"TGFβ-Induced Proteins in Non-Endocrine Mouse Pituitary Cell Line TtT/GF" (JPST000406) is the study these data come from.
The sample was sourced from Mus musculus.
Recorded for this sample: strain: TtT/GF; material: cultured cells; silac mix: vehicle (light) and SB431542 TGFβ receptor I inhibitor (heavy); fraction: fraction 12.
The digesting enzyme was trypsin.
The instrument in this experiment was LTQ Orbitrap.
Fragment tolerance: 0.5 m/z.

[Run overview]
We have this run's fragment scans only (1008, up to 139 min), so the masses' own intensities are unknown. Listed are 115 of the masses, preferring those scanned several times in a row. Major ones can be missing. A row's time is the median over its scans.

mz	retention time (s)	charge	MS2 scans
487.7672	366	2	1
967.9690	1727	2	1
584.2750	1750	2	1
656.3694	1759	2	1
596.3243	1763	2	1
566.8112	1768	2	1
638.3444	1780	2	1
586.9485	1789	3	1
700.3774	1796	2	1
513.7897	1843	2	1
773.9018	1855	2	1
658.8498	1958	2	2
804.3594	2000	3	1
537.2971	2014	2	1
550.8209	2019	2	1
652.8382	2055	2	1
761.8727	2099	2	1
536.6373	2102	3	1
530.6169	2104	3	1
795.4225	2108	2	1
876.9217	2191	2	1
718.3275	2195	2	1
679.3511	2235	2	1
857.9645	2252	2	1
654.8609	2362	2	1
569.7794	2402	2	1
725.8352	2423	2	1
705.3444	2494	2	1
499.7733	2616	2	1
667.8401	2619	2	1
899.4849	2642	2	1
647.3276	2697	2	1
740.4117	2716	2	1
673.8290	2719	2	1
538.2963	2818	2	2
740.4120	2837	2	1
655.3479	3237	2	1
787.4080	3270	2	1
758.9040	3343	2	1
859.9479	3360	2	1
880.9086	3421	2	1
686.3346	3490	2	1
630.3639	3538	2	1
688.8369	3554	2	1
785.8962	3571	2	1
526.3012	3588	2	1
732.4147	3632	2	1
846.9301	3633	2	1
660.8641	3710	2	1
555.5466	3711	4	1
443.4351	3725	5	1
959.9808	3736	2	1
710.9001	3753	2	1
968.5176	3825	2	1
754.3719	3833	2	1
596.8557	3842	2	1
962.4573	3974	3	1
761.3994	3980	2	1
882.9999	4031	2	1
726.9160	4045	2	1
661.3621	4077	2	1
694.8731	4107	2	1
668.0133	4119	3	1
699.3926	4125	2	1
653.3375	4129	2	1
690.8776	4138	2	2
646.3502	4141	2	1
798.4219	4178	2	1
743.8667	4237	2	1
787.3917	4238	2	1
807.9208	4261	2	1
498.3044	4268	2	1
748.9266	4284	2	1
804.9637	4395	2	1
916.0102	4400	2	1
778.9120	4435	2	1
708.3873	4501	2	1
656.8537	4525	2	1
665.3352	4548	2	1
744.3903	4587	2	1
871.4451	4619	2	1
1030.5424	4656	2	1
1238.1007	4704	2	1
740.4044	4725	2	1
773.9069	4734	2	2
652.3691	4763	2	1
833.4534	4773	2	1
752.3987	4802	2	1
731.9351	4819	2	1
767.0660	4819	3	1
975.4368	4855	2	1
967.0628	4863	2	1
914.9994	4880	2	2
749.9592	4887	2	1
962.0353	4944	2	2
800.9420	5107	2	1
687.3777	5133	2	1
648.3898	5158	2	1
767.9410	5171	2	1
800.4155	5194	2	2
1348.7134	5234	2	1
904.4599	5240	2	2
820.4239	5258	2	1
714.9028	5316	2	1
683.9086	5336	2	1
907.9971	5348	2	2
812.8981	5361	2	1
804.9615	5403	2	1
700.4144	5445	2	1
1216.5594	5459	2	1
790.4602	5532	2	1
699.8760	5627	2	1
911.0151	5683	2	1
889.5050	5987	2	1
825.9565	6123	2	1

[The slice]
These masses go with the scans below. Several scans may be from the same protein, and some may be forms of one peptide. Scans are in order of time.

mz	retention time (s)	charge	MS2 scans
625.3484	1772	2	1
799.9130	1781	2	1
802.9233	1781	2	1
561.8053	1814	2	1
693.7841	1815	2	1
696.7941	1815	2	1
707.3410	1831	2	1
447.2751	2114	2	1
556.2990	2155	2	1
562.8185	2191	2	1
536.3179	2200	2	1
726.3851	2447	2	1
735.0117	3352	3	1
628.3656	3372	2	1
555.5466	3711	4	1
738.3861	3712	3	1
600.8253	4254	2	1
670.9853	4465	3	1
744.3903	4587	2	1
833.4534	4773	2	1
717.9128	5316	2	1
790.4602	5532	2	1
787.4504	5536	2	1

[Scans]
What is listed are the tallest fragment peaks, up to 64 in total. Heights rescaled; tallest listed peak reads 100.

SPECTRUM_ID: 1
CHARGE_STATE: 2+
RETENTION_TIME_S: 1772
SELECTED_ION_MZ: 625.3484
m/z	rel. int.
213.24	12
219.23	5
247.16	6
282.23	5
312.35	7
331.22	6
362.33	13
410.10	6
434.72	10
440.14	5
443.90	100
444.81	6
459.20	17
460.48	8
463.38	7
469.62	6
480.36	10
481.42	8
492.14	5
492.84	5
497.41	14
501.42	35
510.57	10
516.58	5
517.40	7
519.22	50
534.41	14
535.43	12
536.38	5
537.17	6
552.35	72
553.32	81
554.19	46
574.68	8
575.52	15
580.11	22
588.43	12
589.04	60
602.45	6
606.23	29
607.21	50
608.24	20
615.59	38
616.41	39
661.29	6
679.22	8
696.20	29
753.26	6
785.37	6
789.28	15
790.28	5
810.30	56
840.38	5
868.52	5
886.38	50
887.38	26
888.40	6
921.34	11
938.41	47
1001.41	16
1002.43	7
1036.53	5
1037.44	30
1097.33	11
Identified fragments:
282.23	y2 +EK[+6.0201]
410.10	y3 +Q
696.20	y7
810.30	y8 +N
938.41	y9 +Q
469.62	y9²⁺
1037.44	y10 +V
519.22	y10²⁺
213.24	b2 +VL
440.14	b4 +VQ
753.26	b8
840.38	b9 +S
1097.33	b11 +QE
921.34	y9-NH3
607.21	b6-H2O or y6-H2O
679.22	y7-NH3 or b7-NH3
616.41	p-H2O²⁺
Best hit: VLVQNAAGSQEK[+6.0201] 99%

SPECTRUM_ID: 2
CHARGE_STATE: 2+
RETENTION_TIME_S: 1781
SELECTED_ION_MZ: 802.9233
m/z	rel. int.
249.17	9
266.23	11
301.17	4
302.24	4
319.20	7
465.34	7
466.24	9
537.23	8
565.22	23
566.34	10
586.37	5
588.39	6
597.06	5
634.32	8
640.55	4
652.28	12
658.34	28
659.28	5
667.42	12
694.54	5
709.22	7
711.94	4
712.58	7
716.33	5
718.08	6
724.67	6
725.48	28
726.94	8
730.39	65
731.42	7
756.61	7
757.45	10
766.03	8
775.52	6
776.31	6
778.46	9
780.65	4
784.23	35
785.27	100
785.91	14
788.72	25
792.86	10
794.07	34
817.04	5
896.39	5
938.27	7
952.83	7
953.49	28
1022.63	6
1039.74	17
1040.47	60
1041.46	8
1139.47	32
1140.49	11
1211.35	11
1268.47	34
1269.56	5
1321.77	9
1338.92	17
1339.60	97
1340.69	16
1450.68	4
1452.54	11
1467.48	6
Identified fragments:
465.34	y4
667.42	y6 +TT
896.39	y8 +TQ
953.49	y9 +G
1040.47	y10 +S
1139.47	y11 +V
1268.47	y12 +E
466.24	b4
565.22	b5 +V
652.28	b6 +S
709.22	b7 +G
938.27	b9 +TQ
1211.35	b12 +TTA
1452.54	b14 +QL
778.46	y7-NH3
1450.68	y14-NH3
725.48	y14-H2O²⁺
319.20	b3-H2O
634.32	b6-H2O
537.23	a5
249.17	b2-NH3 or y2-NH3
266.23	y2 or b2
1321.77	y13-H2O or b13-H2O
1339.60	y13 or b13
794.07	p-H2O²⁺
1041.46	y10 M+1
1269.56	y12 M+1
Best hit: HQAEVSGTQTTAQLK[+6.0201] 99%

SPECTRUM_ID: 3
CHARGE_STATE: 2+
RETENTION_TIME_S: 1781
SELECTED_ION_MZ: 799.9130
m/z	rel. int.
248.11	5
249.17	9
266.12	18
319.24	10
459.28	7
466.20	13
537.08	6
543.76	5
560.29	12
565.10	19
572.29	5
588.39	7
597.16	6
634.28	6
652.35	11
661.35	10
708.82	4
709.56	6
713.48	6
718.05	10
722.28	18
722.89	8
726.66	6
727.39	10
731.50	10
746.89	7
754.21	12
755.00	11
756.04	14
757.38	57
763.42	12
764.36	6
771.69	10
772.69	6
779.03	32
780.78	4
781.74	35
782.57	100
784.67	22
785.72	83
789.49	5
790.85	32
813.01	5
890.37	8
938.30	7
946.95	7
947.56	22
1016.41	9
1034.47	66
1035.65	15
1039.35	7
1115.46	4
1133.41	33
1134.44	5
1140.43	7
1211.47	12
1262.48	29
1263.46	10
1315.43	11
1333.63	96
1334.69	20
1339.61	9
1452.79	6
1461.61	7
Against scan 2, the neutral mass is about 6.02 Da lighter. Shared peaks include that scan's b4, b5, b6, b9, b12 and b14. Shifted by that mass: that scan's y4 to 459.28, y6 to 661.35, y8 to 890.37, y9 to 947.56, y10 to 1034.47.
Identified fragments:
459.28	y4
560.29	y5 +T
661.35	y6 +T
789.49	y7 +Q
890.37	y8 +T
947.56	y9 +G
1034.47	y10 +S
1133.41	y11 +V
1262.48	y12 +E
1333.63	y13 +A
1461.61	y14 +Q
731.50	y14²⁺
266.12	b2 +HQ
466.20	b4 +AE
565.10	b5 +V
652.35	b6 +S
938.30	b9 +GTQ
1039.35	b10 +T
1140.43	b11 +T
1211.47	b12 +A
1339.61	b13 +Q
1452.79	b14 +L
1016.41	y10-H2O
1115.46	y11-H2O
722.28	y14-H2O²⁺
248.11	b2-H2O
249.17	b2-NH3
319.24	b3-H2O
634.28	b6-H2O
537.08	a5
790.85	p-H2O²⁺
1035.65	y10 M+1
1134.44	y11 M+1
1263.46	y12 M+1
1334.69	y13 M+1
Best hit: HQAEVSGTQTTAQLK 99%

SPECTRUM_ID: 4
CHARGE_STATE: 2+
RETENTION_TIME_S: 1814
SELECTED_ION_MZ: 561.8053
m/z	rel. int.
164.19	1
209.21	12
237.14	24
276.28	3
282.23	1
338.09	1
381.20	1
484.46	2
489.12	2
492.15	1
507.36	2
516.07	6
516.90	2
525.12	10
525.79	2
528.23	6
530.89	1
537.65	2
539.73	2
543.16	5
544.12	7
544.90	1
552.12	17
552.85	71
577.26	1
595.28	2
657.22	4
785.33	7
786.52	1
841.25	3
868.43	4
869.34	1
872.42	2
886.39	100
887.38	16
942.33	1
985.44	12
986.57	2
Identified fragments:
381.20	y3 +VTR[+6.0201]
528.23	y4 +F
657.22	y5 +E
785.33	y6 +Q
886.39	y7 +T
985.44	y8 +V
237.14	b2 +HV
338.09	b3 +T
595.28	b5 +QE
841.25	b7 +FV
942.33	b8 +T
868.43	y7-H2O
209.21	a2
552.85	p-H2O²⁺
786.52	y6 M+1
887.38	y7 M+1
986.57	y8 M+1
Best hit: HVTQEFVTR[+6.0201] 99%

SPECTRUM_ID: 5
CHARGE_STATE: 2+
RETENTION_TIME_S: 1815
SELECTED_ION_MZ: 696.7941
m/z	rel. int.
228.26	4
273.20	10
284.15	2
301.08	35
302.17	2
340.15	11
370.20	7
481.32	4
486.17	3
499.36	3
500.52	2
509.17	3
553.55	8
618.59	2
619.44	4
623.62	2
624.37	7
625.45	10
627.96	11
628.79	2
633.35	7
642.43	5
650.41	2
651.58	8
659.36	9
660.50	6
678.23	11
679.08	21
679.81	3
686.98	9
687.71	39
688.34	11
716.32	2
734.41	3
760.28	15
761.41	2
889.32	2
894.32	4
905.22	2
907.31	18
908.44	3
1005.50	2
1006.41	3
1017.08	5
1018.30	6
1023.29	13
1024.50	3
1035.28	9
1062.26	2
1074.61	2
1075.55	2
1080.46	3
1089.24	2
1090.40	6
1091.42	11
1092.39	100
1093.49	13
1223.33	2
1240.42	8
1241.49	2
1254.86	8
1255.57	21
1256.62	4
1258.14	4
Identified fragments:
370.20	y3 +GC[+57.0215]K[+6.0201]
499.36	y4 +E
659.36	y5 +C[+57.0215]
760.28	y6 +T
907.31	y7 +F
1035.28	y8 +Q
1092.39	y9 +G
1255.57	y10 +Y
301.08	b2 +HY
486.17	b4 +GQ
633.35	b5 +F
734.41	b6 +T
894.32	b7 +C[+57.0215]
1023.29	b8 +E
1080.46	b9 +G
1240.42	b10 +C[+57.0215]
481.32	y4-H2O
889.32	y7-H2O
1018.30	y8-NH3
509.17	y8-H2O²⁺
340.15	b3-H2O
716.32	b6-H2O
1006.41	b8-NH3
273.20	a2
687.71	p-H2O²⁺
761.41	y6 M+1
908.44	y7 M+1
1093.49	y9 M+1
1241.49	b10 M+1
1256.62	y10 M+1
Best hit: HYGQFTC[+57.0215]EGC[+57.0215]K[+6.0201] 99%

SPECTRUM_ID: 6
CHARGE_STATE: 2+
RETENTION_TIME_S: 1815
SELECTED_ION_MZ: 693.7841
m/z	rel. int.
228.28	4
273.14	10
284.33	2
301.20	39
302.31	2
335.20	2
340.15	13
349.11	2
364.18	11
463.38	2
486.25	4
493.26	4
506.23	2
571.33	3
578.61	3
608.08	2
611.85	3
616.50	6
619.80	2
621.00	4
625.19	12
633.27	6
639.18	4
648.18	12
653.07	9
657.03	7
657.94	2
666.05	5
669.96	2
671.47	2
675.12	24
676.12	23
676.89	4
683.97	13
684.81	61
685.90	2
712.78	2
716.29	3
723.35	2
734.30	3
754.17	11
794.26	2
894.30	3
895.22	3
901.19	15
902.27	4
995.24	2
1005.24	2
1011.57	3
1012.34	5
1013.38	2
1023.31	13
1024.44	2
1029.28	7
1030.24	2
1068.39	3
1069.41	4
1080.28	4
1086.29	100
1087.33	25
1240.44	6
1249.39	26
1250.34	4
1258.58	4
Against scan 5, the neutral mass is about 6.02 Da lighter. The peaks in common include scan 5's b2, b4, b5, b6, b7, b8, b9 and b10. Moved by the same mass: that scan's y3 to 364.18, y4 to 493.26, y5 to 653.07, y6 to 754.17, y7 to 901.19.
Identified fragments:
364.18	y3 +GC[+57.0215]K
493.26	y4 +E
653.07	y5 +C[+57.0215]
754.17	y6 +T
901.19	y7 +F
1029.28	y8 +Q
1086.29	y9 +G
1249.39	y10 +Y
625.19	y10²⁺
301.20	b2 +HY
486.25	b4 +GQ
633.27	b5 +F
734.30	b6 +T
894.30	b7 +C[+57.0215]
1023.31	b8 +E
1080.28	b9 +G
1240.44	b10 +C[+57.0215]
1012.34	y8-NH3
1068.39	y9-H2O
1069.41	y9-NH3
340.15	b3-H2O
716.29	b6-H2O
1005.24	b8-H2O
273.14	a2
995.24	a8
684.81	p-H2O²⁺
902.27	y7 M+1
1013.38	y8-NH3 M+1
1024.44	b8 M+1
1030.24	y8 M+1
1087.33	y9 M+1
1250.34	y10 M+1
Best hit: HYGQFTC[+57.0215]EGC[+57.0215]K 99%

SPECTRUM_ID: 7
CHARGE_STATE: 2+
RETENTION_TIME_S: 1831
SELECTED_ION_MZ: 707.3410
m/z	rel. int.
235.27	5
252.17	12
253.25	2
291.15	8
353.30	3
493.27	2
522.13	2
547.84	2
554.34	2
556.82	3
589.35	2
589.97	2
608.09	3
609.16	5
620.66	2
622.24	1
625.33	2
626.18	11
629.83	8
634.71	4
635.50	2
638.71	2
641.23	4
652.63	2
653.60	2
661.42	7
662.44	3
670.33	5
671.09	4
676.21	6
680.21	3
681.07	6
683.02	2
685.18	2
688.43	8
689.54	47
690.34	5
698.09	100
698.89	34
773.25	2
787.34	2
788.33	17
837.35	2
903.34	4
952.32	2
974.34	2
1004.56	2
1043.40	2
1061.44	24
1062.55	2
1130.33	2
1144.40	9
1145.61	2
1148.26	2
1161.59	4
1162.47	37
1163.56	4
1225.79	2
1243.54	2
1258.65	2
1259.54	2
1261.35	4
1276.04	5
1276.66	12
Identified fragments:
353.30	y3 +SIK[+6.0201]
641.23	y6 +SNS
788.33	y7 +F
903.34	y8 +D
1061.44	y10 +GT
1162.47	y11 +T
1276.66	y12 +N
252.17	b2 +HN
626.18	b6
773.25	b7 +F
974.34	b9 +SN
1261.35	b12 +SSI
1144.40	y11-H2O
1258.65	y12-H2O
629.83	y12-H2O²⁺
493.27	b5-H2O
608.09	b6-H2O
609.16	b6-NH3
698.09	p-H2O²⁺
1062.55	y10 M+1
1163.56	y11 M+1
Best hit: HNTGTDFSNSSIK[+6.0201] 99%

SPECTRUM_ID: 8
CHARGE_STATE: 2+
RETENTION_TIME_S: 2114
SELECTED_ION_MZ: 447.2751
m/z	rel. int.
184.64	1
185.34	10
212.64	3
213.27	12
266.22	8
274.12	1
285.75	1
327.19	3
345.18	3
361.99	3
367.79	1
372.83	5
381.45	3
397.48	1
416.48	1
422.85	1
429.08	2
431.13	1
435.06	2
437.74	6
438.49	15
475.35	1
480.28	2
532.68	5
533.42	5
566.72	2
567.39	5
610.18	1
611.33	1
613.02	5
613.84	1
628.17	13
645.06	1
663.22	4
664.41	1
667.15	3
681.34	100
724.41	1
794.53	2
Identified fragments:
266.22	y2 +IK[+6.0201]
381.45	y3 +D
480.28	y4 +V
567.39	y5 +S
681.34	y6 +N
213.27	b2 +VI
327.19	b3 +N
628.17	b6 +SVD
185.34	a2
438.49	p-H2O²⁺
Best hit: VINSVDIK[+6.0201] 99%

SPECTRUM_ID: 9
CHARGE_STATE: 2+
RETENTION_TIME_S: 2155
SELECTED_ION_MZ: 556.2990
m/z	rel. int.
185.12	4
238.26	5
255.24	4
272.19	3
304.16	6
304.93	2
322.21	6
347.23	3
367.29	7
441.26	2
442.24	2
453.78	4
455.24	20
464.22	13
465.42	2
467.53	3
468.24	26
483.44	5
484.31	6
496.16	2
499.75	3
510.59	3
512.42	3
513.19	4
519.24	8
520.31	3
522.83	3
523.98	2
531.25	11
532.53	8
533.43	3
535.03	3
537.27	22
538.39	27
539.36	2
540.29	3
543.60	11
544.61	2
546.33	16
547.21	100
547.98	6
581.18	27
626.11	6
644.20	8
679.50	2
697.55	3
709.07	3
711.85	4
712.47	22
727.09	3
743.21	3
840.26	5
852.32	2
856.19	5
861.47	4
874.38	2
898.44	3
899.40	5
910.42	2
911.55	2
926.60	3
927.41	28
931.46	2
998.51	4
Identified fragments:
238.26	y2 +GR[+6.0201]
367.29	y3 +E
468.24	y4 +T
581.18	y5 +I
712.47	y6 +M
927.41	y8 +SQ
464.22	y8²⁺
998.51	y9 +A
185.12	b2 +IA
272.19	b3 +S
531.25	b5 +QM
644.20	b6 +I
874.38	b8 +TE
931.46	b9 +G
910.42	y8-NH3
455.24	y8-H2O²⁺
513.19	b5-H2O
547.21	p-H2O²⁺
Best hit: IASQMITEGR[+6.0201] 99%

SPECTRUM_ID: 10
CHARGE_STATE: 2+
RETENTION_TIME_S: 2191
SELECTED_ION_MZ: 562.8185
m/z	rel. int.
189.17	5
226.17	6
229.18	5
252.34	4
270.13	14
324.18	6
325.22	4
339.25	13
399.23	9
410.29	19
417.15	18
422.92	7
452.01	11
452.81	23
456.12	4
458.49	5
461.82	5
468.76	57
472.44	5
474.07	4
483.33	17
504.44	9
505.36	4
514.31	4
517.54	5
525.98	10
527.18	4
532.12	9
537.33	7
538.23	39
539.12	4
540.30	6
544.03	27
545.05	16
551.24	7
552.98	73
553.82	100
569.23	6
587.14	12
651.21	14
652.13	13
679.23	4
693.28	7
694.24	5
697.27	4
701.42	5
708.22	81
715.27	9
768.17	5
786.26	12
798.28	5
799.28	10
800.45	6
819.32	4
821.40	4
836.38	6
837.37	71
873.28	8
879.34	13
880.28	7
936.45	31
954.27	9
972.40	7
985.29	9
Identified fragments:
339.25	y3 +SVK[+6.0201]
410.29	y4 +A
538.23	y5 +Q
651.21	y6 +I
708.22	y7 +G
837.37	y8 +E
936.45	y9 +V
468.76	y9²⁺
189.17	b2 +ST
417.15	b4 +VE
474.07	b5 +G
587.14	b6 +I
715.27	b7 +Q
786.26	b8 +A
873.28	b9 +S
972.40	b10 +V
819.32	y8-H2O
270.13	b3-H2O
399.23	b4-H2O
456.12	b5-H2O
569.23	b6-H2O
697.27	b7-H2O
768.17	b8-H2O
954.27	b10-H2O
553.82	p-H2O²⁺
539.12	y5 M+1
Best hit: STVEGIQASVK[+6.0201] 99%

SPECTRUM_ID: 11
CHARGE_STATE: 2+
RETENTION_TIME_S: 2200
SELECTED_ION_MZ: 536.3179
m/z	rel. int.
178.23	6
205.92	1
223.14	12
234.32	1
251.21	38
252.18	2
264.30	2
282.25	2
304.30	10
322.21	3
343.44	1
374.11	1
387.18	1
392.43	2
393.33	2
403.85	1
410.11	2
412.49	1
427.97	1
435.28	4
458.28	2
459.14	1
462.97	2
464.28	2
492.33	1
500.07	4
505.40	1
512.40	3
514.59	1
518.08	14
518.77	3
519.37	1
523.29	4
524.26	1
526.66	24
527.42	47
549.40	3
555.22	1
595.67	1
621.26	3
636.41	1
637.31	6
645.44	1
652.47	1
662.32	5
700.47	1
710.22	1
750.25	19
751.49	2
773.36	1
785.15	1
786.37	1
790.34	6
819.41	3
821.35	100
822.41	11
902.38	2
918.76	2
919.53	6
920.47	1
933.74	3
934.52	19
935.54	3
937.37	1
Identified fragments:
282.25	y2 +EK[+6.0201]
523.29	y4 +LQ
637.31	y5 +N
750.25	y6 +L
821.35	y7 +A
934.52	y8 +L
251.21	b2 +HL
322.21	b3 +A
435.28	b4 +L
549.40	b5 +N
662.32	b6 +L
790.34	b7 +Q
919.53	b8 +E
304.30	b3-H2O
223.14	a2
527.42	p-H2O²⁺
524.26	y4 M+1
822.41	y7 M+1
920.47	b8 M+1
935.54	y8 M+1
Best hit: HLALNLQEK[+6.0201] 99%

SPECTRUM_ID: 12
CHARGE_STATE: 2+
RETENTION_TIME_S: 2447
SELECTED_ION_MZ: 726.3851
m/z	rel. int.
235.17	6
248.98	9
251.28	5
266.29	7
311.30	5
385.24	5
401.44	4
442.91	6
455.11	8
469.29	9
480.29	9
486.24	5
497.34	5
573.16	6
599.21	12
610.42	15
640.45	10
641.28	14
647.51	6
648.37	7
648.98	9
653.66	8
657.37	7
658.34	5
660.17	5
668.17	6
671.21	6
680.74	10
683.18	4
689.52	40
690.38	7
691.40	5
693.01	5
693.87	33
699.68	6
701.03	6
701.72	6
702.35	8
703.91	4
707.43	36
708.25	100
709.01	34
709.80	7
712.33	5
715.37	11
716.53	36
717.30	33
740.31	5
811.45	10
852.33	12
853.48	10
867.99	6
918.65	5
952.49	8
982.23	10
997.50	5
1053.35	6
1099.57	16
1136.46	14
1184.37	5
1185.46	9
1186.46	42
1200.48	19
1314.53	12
Identified fragments:
455.11	y5
641.28	y7 +GE
740.31	y8 +V
853.48	y9 +L
952.49	y10 +V
1099.57	y11 +F
1186.46	y12 +S
1314.53	y13 +Q
599.21	b5
712.33	b6 +L
811.45	b7 +V
997.50	b9 +GE
648.98	y13-H2O²⁺
248.98	b2-NH3
Best hit: HQSFVLVGETGSGK[+6.0201] 99%

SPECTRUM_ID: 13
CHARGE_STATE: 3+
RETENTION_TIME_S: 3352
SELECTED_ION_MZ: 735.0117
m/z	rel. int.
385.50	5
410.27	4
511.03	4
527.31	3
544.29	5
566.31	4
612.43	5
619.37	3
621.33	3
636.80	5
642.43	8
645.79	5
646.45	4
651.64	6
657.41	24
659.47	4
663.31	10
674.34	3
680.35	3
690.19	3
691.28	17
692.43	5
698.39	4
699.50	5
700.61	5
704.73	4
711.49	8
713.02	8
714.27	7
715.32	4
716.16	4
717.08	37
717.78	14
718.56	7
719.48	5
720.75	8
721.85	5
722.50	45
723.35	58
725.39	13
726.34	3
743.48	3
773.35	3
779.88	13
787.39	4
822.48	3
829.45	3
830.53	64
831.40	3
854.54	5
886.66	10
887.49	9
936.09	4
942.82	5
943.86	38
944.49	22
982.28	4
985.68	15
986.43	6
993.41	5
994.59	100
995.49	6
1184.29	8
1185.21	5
Identified fragments:
659.47	y5
787.39	y6 +Q
722.50	y11²⁺
779.88	y12²⁺ +D
830.53	y13²⁺ +T
886.66	y14²⁺ +L
943.86	y15²⁺ +N
994.59	y16²⁺ +T
663.31	y16³⁺
985.68	y16-H2O²⁺
657.41	y16-H2O³⁺
Best hit: SQTNLTDC[+57.0215]PFHDQPHLMR[+6.0201] 99%

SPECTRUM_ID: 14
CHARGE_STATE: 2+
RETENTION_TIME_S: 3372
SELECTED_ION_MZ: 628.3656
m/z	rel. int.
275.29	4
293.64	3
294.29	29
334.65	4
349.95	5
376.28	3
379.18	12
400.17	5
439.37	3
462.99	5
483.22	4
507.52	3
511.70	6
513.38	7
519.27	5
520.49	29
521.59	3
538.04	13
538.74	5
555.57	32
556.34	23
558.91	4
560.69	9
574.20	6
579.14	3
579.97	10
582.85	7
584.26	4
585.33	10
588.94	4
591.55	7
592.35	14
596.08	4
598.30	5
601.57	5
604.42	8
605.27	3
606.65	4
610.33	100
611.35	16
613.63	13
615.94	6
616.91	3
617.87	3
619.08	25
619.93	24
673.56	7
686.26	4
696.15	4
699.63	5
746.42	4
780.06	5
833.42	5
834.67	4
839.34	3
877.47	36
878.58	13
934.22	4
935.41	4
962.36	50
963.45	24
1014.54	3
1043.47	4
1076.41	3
Identified fragments:
294.29	y2 +IR[+6.0201]
877.47	y7
520.49	y8²⁺ +R[+6.0201]
585.33	y9²⁺ +E
379.18	b3 +SER[+6.0201]
686.26	b6 +PPI
833.42	b7 +F
962.36	b8 +E
878.58	y7 M+1
963.45	b8 M+1
Best hit: SER[+6.0201]PPIFEIR[+6.0201] 99%

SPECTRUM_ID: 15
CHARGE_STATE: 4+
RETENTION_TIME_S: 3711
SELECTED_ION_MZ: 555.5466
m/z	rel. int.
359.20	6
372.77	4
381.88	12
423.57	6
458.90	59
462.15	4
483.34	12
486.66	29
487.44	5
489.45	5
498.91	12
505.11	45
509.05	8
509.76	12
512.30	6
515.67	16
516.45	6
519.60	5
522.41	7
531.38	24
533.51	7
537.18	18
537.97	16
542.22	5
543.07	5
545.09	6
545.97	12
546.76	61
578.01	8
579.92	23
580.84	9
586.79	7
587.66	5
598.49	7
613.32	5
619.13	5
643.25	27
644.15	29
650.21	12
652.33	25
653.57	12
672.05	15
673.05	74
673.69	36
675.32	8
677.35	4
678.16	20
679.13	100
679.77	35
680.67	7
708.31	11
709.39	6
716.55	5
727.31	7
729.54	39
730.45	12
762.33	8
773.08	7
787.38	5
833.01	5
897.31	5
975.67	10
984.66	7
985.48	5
Identified fragments:
708.31	y6
579.92	y10²⁺
729.54	y13²⁺ +PSD
773.08	y14²⁺ +S
650.21	y17³⁺ +HEH
675.32	b6
762.33	b7 +S
381.88	b7²⁺
531.38	b10²⁺ +PSD
652.33	b12²⁺ +LE
984.66	b18²⁺
672.05	y12-H2O²⁺
643.25	b12-H2O²⁺
975.67	b18-H2O²⁺
458.90	y8²⁺ or b13³⁺
679.13	y18³⁺ or b13-H2O²⁺
709.39	y6 M+1
Best hit: AISHEHSPSDLEAHFVPLVK[+6.0201] 99%

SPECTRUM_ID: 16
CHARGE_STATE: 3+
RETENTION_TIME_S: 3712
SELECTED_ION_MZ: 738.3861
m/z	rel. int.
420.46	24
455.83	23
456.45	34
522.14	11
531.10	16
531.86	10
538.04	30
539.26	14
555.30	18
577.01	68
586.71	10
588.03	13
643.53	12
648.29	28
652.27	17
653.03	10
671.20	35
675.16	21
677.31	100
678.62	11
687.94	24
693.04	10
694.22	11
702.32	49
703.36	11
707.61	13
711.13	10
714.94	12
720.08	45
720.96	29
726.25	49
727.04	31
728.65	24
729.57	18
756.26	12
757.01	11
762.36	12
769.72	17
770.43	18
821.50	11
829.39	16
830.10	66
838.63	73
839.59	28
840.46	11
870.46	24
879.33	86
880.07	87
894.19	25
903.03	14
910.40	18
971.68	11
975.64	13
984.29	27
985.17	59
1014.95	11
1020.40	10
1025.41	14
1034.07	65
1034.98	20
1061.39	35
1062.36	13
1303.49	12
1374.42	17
Against scan 15, the neutral mass is about 6.02 Da lighter. Recurring here: that scan's b6, b7, b10²⁺, b12²⁺ and b18²⁺. Shifted by that mass, divided by the ion's charge: that scan's y6 to 702.32, y10²⁺ to 577.01, y13²⁺ to 726.25, y14²⁺ to 769.72.
Identified fragments:
456.45	y4
555.30	y5 +V
702.32	y6 +F
420.46	y7²⁺ +H
910.40	y8 +A
455.83	y8²⁺
577.01	y10²⁺ +LE
726.25	y13²⁺ +PSD
769.72	y14²⁺ +S
838.63	y15²⁺ +H
903.03	y16²⁺ +E
971.68	y17²⁺ +H
1014.95	y18²⁺ +S
714.94	y19³⁺ +I
538.04	b5
675.16	b6 +H
762.36	b7 +S
1061.39	b10 +PSD
531.10	b10²⁺
588.03	b11²⁺ +L
1303.49	b12 +E
652.27	b12²⁺
1374.42	b13 +A
687.94	b13²⁺
756.26	b14²⁺ +H
830.10	b15²⁺ +F
879.33	b16²⁺ +V
586.71	b16³⁺
984.29	b18²⁺ +PL
1034.07	b19²⁺ +V
522.14	b10-H2O²⁺
870.46	b16-H2O²⁺
975.64	b18-H2O²⁺
703.36	y6 M+1
1062.36	b10 M+1
Best hit: AISHEHSPSDLEAHFVPLVK 99%

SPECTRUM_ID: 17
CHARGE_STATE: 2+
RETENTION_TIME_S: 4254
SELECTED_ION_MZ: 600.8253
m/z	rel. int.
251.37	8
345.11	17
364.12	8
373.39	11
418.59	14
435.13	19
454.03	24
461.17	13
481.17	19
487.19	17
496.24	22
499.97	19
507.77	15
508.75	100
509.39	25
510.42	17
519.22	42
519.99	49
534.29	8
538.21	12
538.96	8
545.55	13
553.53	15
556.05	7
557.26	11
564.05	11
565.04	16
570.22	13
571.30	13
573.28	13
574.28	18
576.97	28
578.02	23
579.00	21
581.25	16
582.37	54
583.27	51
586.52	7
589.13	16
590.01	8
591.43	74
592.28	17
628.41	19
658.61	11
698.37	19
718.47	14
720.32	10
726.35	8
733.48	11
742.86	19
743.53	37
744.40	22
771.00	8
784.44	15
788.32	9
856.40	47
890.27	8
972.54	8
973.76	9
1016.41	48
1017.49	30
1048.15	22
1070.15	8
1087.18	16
Identified fragments:
481.17	y4
628.41	y5 +F
743.53	y6 +D
856.40	y7 +L
1016.41	y8 +C[+57.0215]
508.75	y8²⁺
345.11	b3 +IAC[+57.0215]
573.28	b5 +LD
720.32	b6 +F
556.05	b5-NH3
591.43	p-H2O²⁺
744.40	y6 M+1
1017.49	y8 M+1
Best hit: IAC[+57.0215]LDFSLQK[+6.0201] 99%

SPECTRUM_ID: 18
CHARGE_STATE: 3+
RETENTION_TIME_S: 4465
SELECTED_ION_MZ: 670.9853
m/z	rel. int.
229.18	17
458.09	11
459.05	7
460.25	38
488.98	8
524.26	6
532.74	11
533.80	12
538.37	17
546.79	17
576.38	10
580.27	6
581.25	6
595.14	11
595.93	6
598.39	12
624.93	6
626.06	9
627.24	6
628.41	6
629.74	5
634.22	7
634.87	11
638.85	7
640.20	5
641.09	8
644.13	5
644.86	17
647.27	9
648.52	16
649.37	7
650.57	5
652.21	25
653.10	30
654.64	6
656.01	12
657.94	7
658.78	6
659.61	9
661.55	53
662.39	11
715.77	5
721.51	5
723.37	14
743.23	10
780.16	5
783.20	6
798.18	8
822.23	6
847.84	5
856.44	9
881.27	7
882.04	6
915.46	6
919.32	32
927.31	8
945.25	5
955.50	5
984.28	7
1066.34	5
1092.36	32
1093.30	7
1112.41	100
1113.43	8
Identified fragments:
652.21	y6
723.37	y7 +A
822.23	y8 +V
919.32	y9 +P
460.25	y9²⁺
1066.34	y10 +F
533.80	y10²⁺
945.25	b7
1092.36	b8 +F
546.79	b8²⁺
595.14	b9²⁺ +P
644.86	b10²⁺ +V
715.77	b12²⁺ +AA
881.27	b15²⁺ +MEA
634.22	y6-H2O
927.31	b7-H2O
1093.30	b8 M+1
Best hit: C[+57.0215]C[+57.0215]NHPYLFPVAAMEAPK[+6.0201] 90%

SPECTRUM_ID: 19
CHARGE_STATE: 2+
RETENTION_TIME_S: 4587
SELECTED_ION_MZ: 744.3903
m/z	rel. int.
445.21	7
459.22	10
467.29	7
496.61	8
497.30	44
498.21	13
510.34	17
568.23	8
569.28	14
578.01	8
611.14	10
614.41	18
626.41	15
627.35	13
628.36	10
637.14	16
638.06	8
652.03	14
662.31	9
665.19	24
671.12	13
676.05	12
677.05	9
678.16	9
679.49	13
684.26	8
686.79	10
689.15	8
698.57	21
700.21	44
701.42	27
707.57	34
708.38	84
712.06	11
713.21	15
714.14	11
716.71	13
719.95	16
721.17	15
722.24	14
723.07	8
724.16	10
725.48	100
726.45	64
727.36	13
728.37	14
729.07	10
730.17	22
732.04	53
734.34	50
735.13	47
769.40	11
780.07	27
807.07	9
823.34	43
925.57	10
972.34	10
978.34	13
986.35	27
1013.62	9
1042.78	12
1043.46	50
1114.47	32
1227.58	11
Identified fragments:
510.34	y4
611.14	y5 +T
708.38	y6 +P
823.34	y7 +D
986.35	y8 +Y
1043.46	y9 +G
1114.47	y10 +A
1227.58	y11 +L
614.41	y11²⁺
445.21	b4
665.19	b6 +GY
978.34	b9 +DPT
Best hit: LFLAGYDPTPTMR[+6.0201] 99%

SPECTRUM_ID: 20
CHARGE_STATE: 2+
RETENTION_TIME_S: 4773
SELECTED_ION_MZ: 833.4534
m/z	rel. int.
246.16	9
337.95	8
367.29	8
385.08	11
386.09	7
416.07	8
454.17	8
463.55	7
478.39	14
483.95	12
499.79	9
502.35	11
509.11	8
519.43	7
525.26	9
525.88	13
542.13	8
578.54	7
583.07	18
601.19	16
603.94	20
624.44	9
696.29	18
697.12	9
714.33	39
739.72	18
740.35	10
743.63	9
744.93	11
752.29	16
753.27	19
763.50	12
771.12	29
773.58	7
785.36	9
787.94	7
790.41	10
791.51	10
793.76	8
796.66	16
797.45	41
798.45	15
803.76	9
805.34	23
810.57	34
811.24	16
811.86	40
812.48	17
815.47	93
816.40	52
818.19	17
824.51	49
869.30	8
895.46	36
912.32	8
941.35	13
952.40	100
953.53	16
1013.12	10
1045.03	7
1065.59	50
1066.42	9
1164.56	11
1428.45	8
Identified fragments:
525.26	y5
895.46	y8 +PLC[+57.0215]
952.40	y9 +G
1065.59	y10 +I
1164.56	y11 +V
740.35	y14²⁺ +TDV
502.35	b5
601.19	b6 +V
714.33	b7 +I
1428.45	b14
385.08	b4-H2O
696.29	b7-H2O
753.27	b8-H2O
583.07	y11²⁺ or b6-H2O
824.51	p-H2O²⁺
697.12	b7-H2O M+1
953.53	y9 M+1
1066.42	y10 M+1
Best hit: SVTDVVIGPLC[+57.0215]TSVGR[+6.0201] 99%

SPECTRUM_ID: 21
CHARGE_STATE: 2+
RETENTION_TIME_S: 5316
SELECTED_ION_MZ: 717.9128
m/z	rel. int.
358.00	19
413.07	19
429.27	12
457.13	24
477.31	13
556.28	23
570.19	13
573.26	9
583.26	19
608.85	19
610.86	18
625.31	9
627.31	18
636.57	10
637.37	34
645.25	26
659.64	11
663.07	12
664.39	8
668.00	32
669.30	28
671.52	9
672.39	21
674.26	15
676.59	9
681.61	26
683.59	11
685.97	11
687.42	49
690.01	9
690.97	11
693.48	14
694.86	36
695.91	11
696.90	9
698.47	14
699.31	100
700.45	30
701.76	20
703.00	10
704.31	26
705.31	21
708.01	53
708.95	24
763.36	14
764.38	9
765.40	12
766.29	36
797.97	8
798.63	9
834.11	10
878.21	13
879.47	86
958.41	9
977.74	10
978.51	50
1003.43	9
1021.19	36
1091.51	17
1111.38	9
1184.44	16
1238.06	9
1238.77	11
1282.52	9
Identified fragments:
477.31	y4
637.37	y5 +C[+57.0215]
766.29	y6 +E
879.47	y7 +L
978.51	y8 +V
1091.51	y9 +L
1238.77	y10 +F
457.13	b4
556.28	b5 +V
669.30	b6 +L
958.41	b8 +EC[+57.0215]
1282.52	b11 +PNL
429.27	a4
Best hit: VPFLVLEC[+57.0215]PNLK[+6.0201] 99%

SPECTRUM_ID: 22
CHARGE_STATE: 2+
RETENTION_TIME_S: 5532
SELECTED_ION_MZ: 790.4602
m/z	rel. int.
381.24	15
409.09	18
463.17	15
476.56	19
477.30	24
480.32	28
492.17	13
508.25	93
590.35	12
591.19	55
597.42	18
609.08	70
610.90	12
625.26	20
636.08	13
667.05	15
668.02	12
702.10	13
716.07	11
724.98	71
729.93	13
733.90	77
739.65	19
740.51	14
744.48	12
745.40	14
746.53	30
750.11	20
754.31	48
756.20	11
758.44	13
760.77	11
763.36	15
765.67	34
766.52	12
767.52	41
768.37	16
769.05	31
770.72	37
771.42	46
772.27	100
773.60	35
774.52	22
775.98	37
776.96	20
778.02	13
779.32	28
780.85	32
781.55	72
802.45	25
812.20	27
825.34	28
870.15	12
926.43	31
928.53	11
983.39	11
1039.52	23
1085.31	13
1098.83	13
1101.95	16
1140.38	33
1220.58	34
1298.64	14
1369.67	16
Identified fragments:
597.42	y5
825.34	y7 +LD
926.43	y8 +T
1039.52	y9 +L
1140.38	y10 +T
1298.64	y12 +GT
1369.67	y13 +A
733.90	y14²⁺ +P
983.39	b10
781.55	p-H2O²⁺
Best hit: IPAGTTLTLDMLTVK[+6.0201] 99%

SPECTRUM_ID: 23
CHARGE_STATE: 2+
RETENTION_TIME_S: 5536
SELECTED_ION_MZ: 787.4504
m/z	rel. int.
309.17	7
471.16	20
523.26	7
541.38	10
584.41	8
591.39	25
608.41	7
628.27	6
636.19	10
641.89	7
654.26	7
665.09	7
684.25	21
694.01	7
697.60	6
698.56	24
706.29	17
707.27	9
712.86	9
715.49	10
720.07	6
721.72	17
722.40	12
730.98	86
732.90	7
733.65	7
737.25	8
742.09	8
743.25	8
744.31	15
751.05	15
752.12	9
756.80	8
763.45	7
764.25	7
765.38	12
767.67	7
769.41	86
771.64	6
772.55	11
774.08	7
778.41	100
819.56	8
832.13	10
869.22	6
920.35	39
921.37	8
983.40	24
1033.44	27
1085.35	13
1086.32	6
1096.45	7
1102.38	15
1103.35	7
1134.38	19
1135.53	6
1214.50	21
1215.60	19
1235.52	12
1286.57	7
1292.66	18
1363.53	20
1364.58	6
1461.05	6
Against scan 22, the neutral mass is about 6.02 Da lighter. Shared peaks include that scan's b10. Shifted by that mass: scan 22's y5 to 591.39, y8 to 920.35, y9 to 1033.44, y10 to 1134.38, y12 to 1292.66.
Identified fragments:
591.39	y5
706.29	y6 +D
920.35	y8 +TL
1033.44	y9 +L
1134.38	y10 +T
1235.52	y11 +T
1292.66	y12 +G
1363.53	y13 +A
730.98	y14²⁺ +P
541.38	b6
654.26	b7 +L
983.40	b10 +TLD
523.26	b6-H2O
636.19	b7-H2O
737.25	b8-H2O
1096.45	b11-H2O
778.41	p-H2O²⁺
707.27	y6 M+1
921.37	y8 M+1
1135.53	y10 M+1
1364.58	y13 M+1
Best hit: IPAGTTLTLDMLTVK 99%

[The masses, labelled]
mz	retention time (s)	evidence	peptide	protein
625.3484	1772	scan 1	VLVQNAAGSQEK[+6.0201]	Tln1
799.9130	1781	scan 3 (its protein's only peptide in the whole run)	HQAEVSGTQTTAQLK	Nrcam (rests on one peptide)
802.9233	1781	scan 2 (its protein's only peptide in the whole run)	HQAEVSGTQTTAQLK[+6.0201]	Nrcam (rests on one peptide)
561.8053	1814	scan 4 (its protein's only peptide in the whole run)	HVTQEFVTR[+6.0201]	Itgb4 (rests on one peptide)
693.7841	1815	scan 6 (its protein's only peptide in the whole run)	HYGQFTC[+57.0215]EGC[+57.0215]K	Nr2f2 (or a close relative) (rests on one peptide)
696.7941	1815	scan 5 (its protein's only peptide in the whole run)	HYGQFTC[+57.0215]EGC[+57.0215]K[+6.0201]	Nr2f2 (or a close relative) (rests on one peptide)
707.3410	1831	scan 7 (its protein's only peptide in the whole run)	HNTGTDFSNSSIK[+6.0201]	Vcpip1 (rests on one peptide)
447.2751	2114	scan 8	VINSVDIK[+6.0201]	Wdr1
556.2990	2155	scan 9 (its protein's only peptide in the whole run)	IASQMITEGR[+6.0201]	Cops4 (rests on one peptide)
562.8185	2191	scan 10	STVEGIQASVK[+6.0201]	Vcl
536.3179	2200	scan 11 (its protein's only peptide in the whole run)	HLALNLQEK[+6.0201]	Smc1a (rests on one peptide)
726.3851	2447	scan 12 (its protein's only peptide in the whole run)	HQSFVLVGETGSGK[+6.0201]	Dhx15 (rests on one peptide)
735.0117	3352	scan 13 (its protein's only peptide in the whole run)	SQTNLTDC[+57.0215]PFHDQPHLMR[+6.0201]	Cst3 (rests on one peptide)
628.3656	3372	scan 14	SER[+6.0201]PPIFEIR[+6.0201]	Lrp1
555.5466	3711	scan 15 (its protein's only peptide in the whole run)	AISHEHSPSDLEAHFVPLVK[+6.0201]	Ppp2r1a (rests on one peptide)
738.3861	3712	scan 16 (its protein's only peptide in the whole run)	AISHEHSPSDLEAHFVPLVK	Ppp2r1a (rests on one peptide)
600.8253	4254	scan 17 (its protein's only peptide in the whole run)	IAC[+57.0215]LDFSLQK[+6.0201]	Tcp1 (rests on one peptide)
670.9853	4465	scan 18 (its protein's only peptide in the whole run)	C[+57.0215]C[+57.0215]NHPYLFPVAAMEAPK[+6.0201]	Chd4 (rests on one peptide)
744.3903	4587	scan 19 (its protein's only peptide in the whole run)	LFLAGYDPTPTMR[+6.0201]	Vps26a (rests on one peptide)
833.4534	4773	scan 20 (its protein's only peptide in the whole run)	SVTDVVIGPLC[+57.0215]TSVGR[+6.0201]	Cav2 (rests on one peptide)
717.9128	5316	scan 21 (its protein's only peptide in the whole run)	VPFLVLEC[+57.0215]PNLK[+6.0201]	Ostc (rests on one peptide)
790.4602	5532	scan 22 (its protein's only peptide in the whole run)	IPAGTTLTLDMLTVK[+6.0201]	Nans (rests on one peptide)
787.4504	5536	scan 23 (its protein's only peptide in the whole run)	IPAGTTLTLDMLTVK	Nans (rests on one peptide)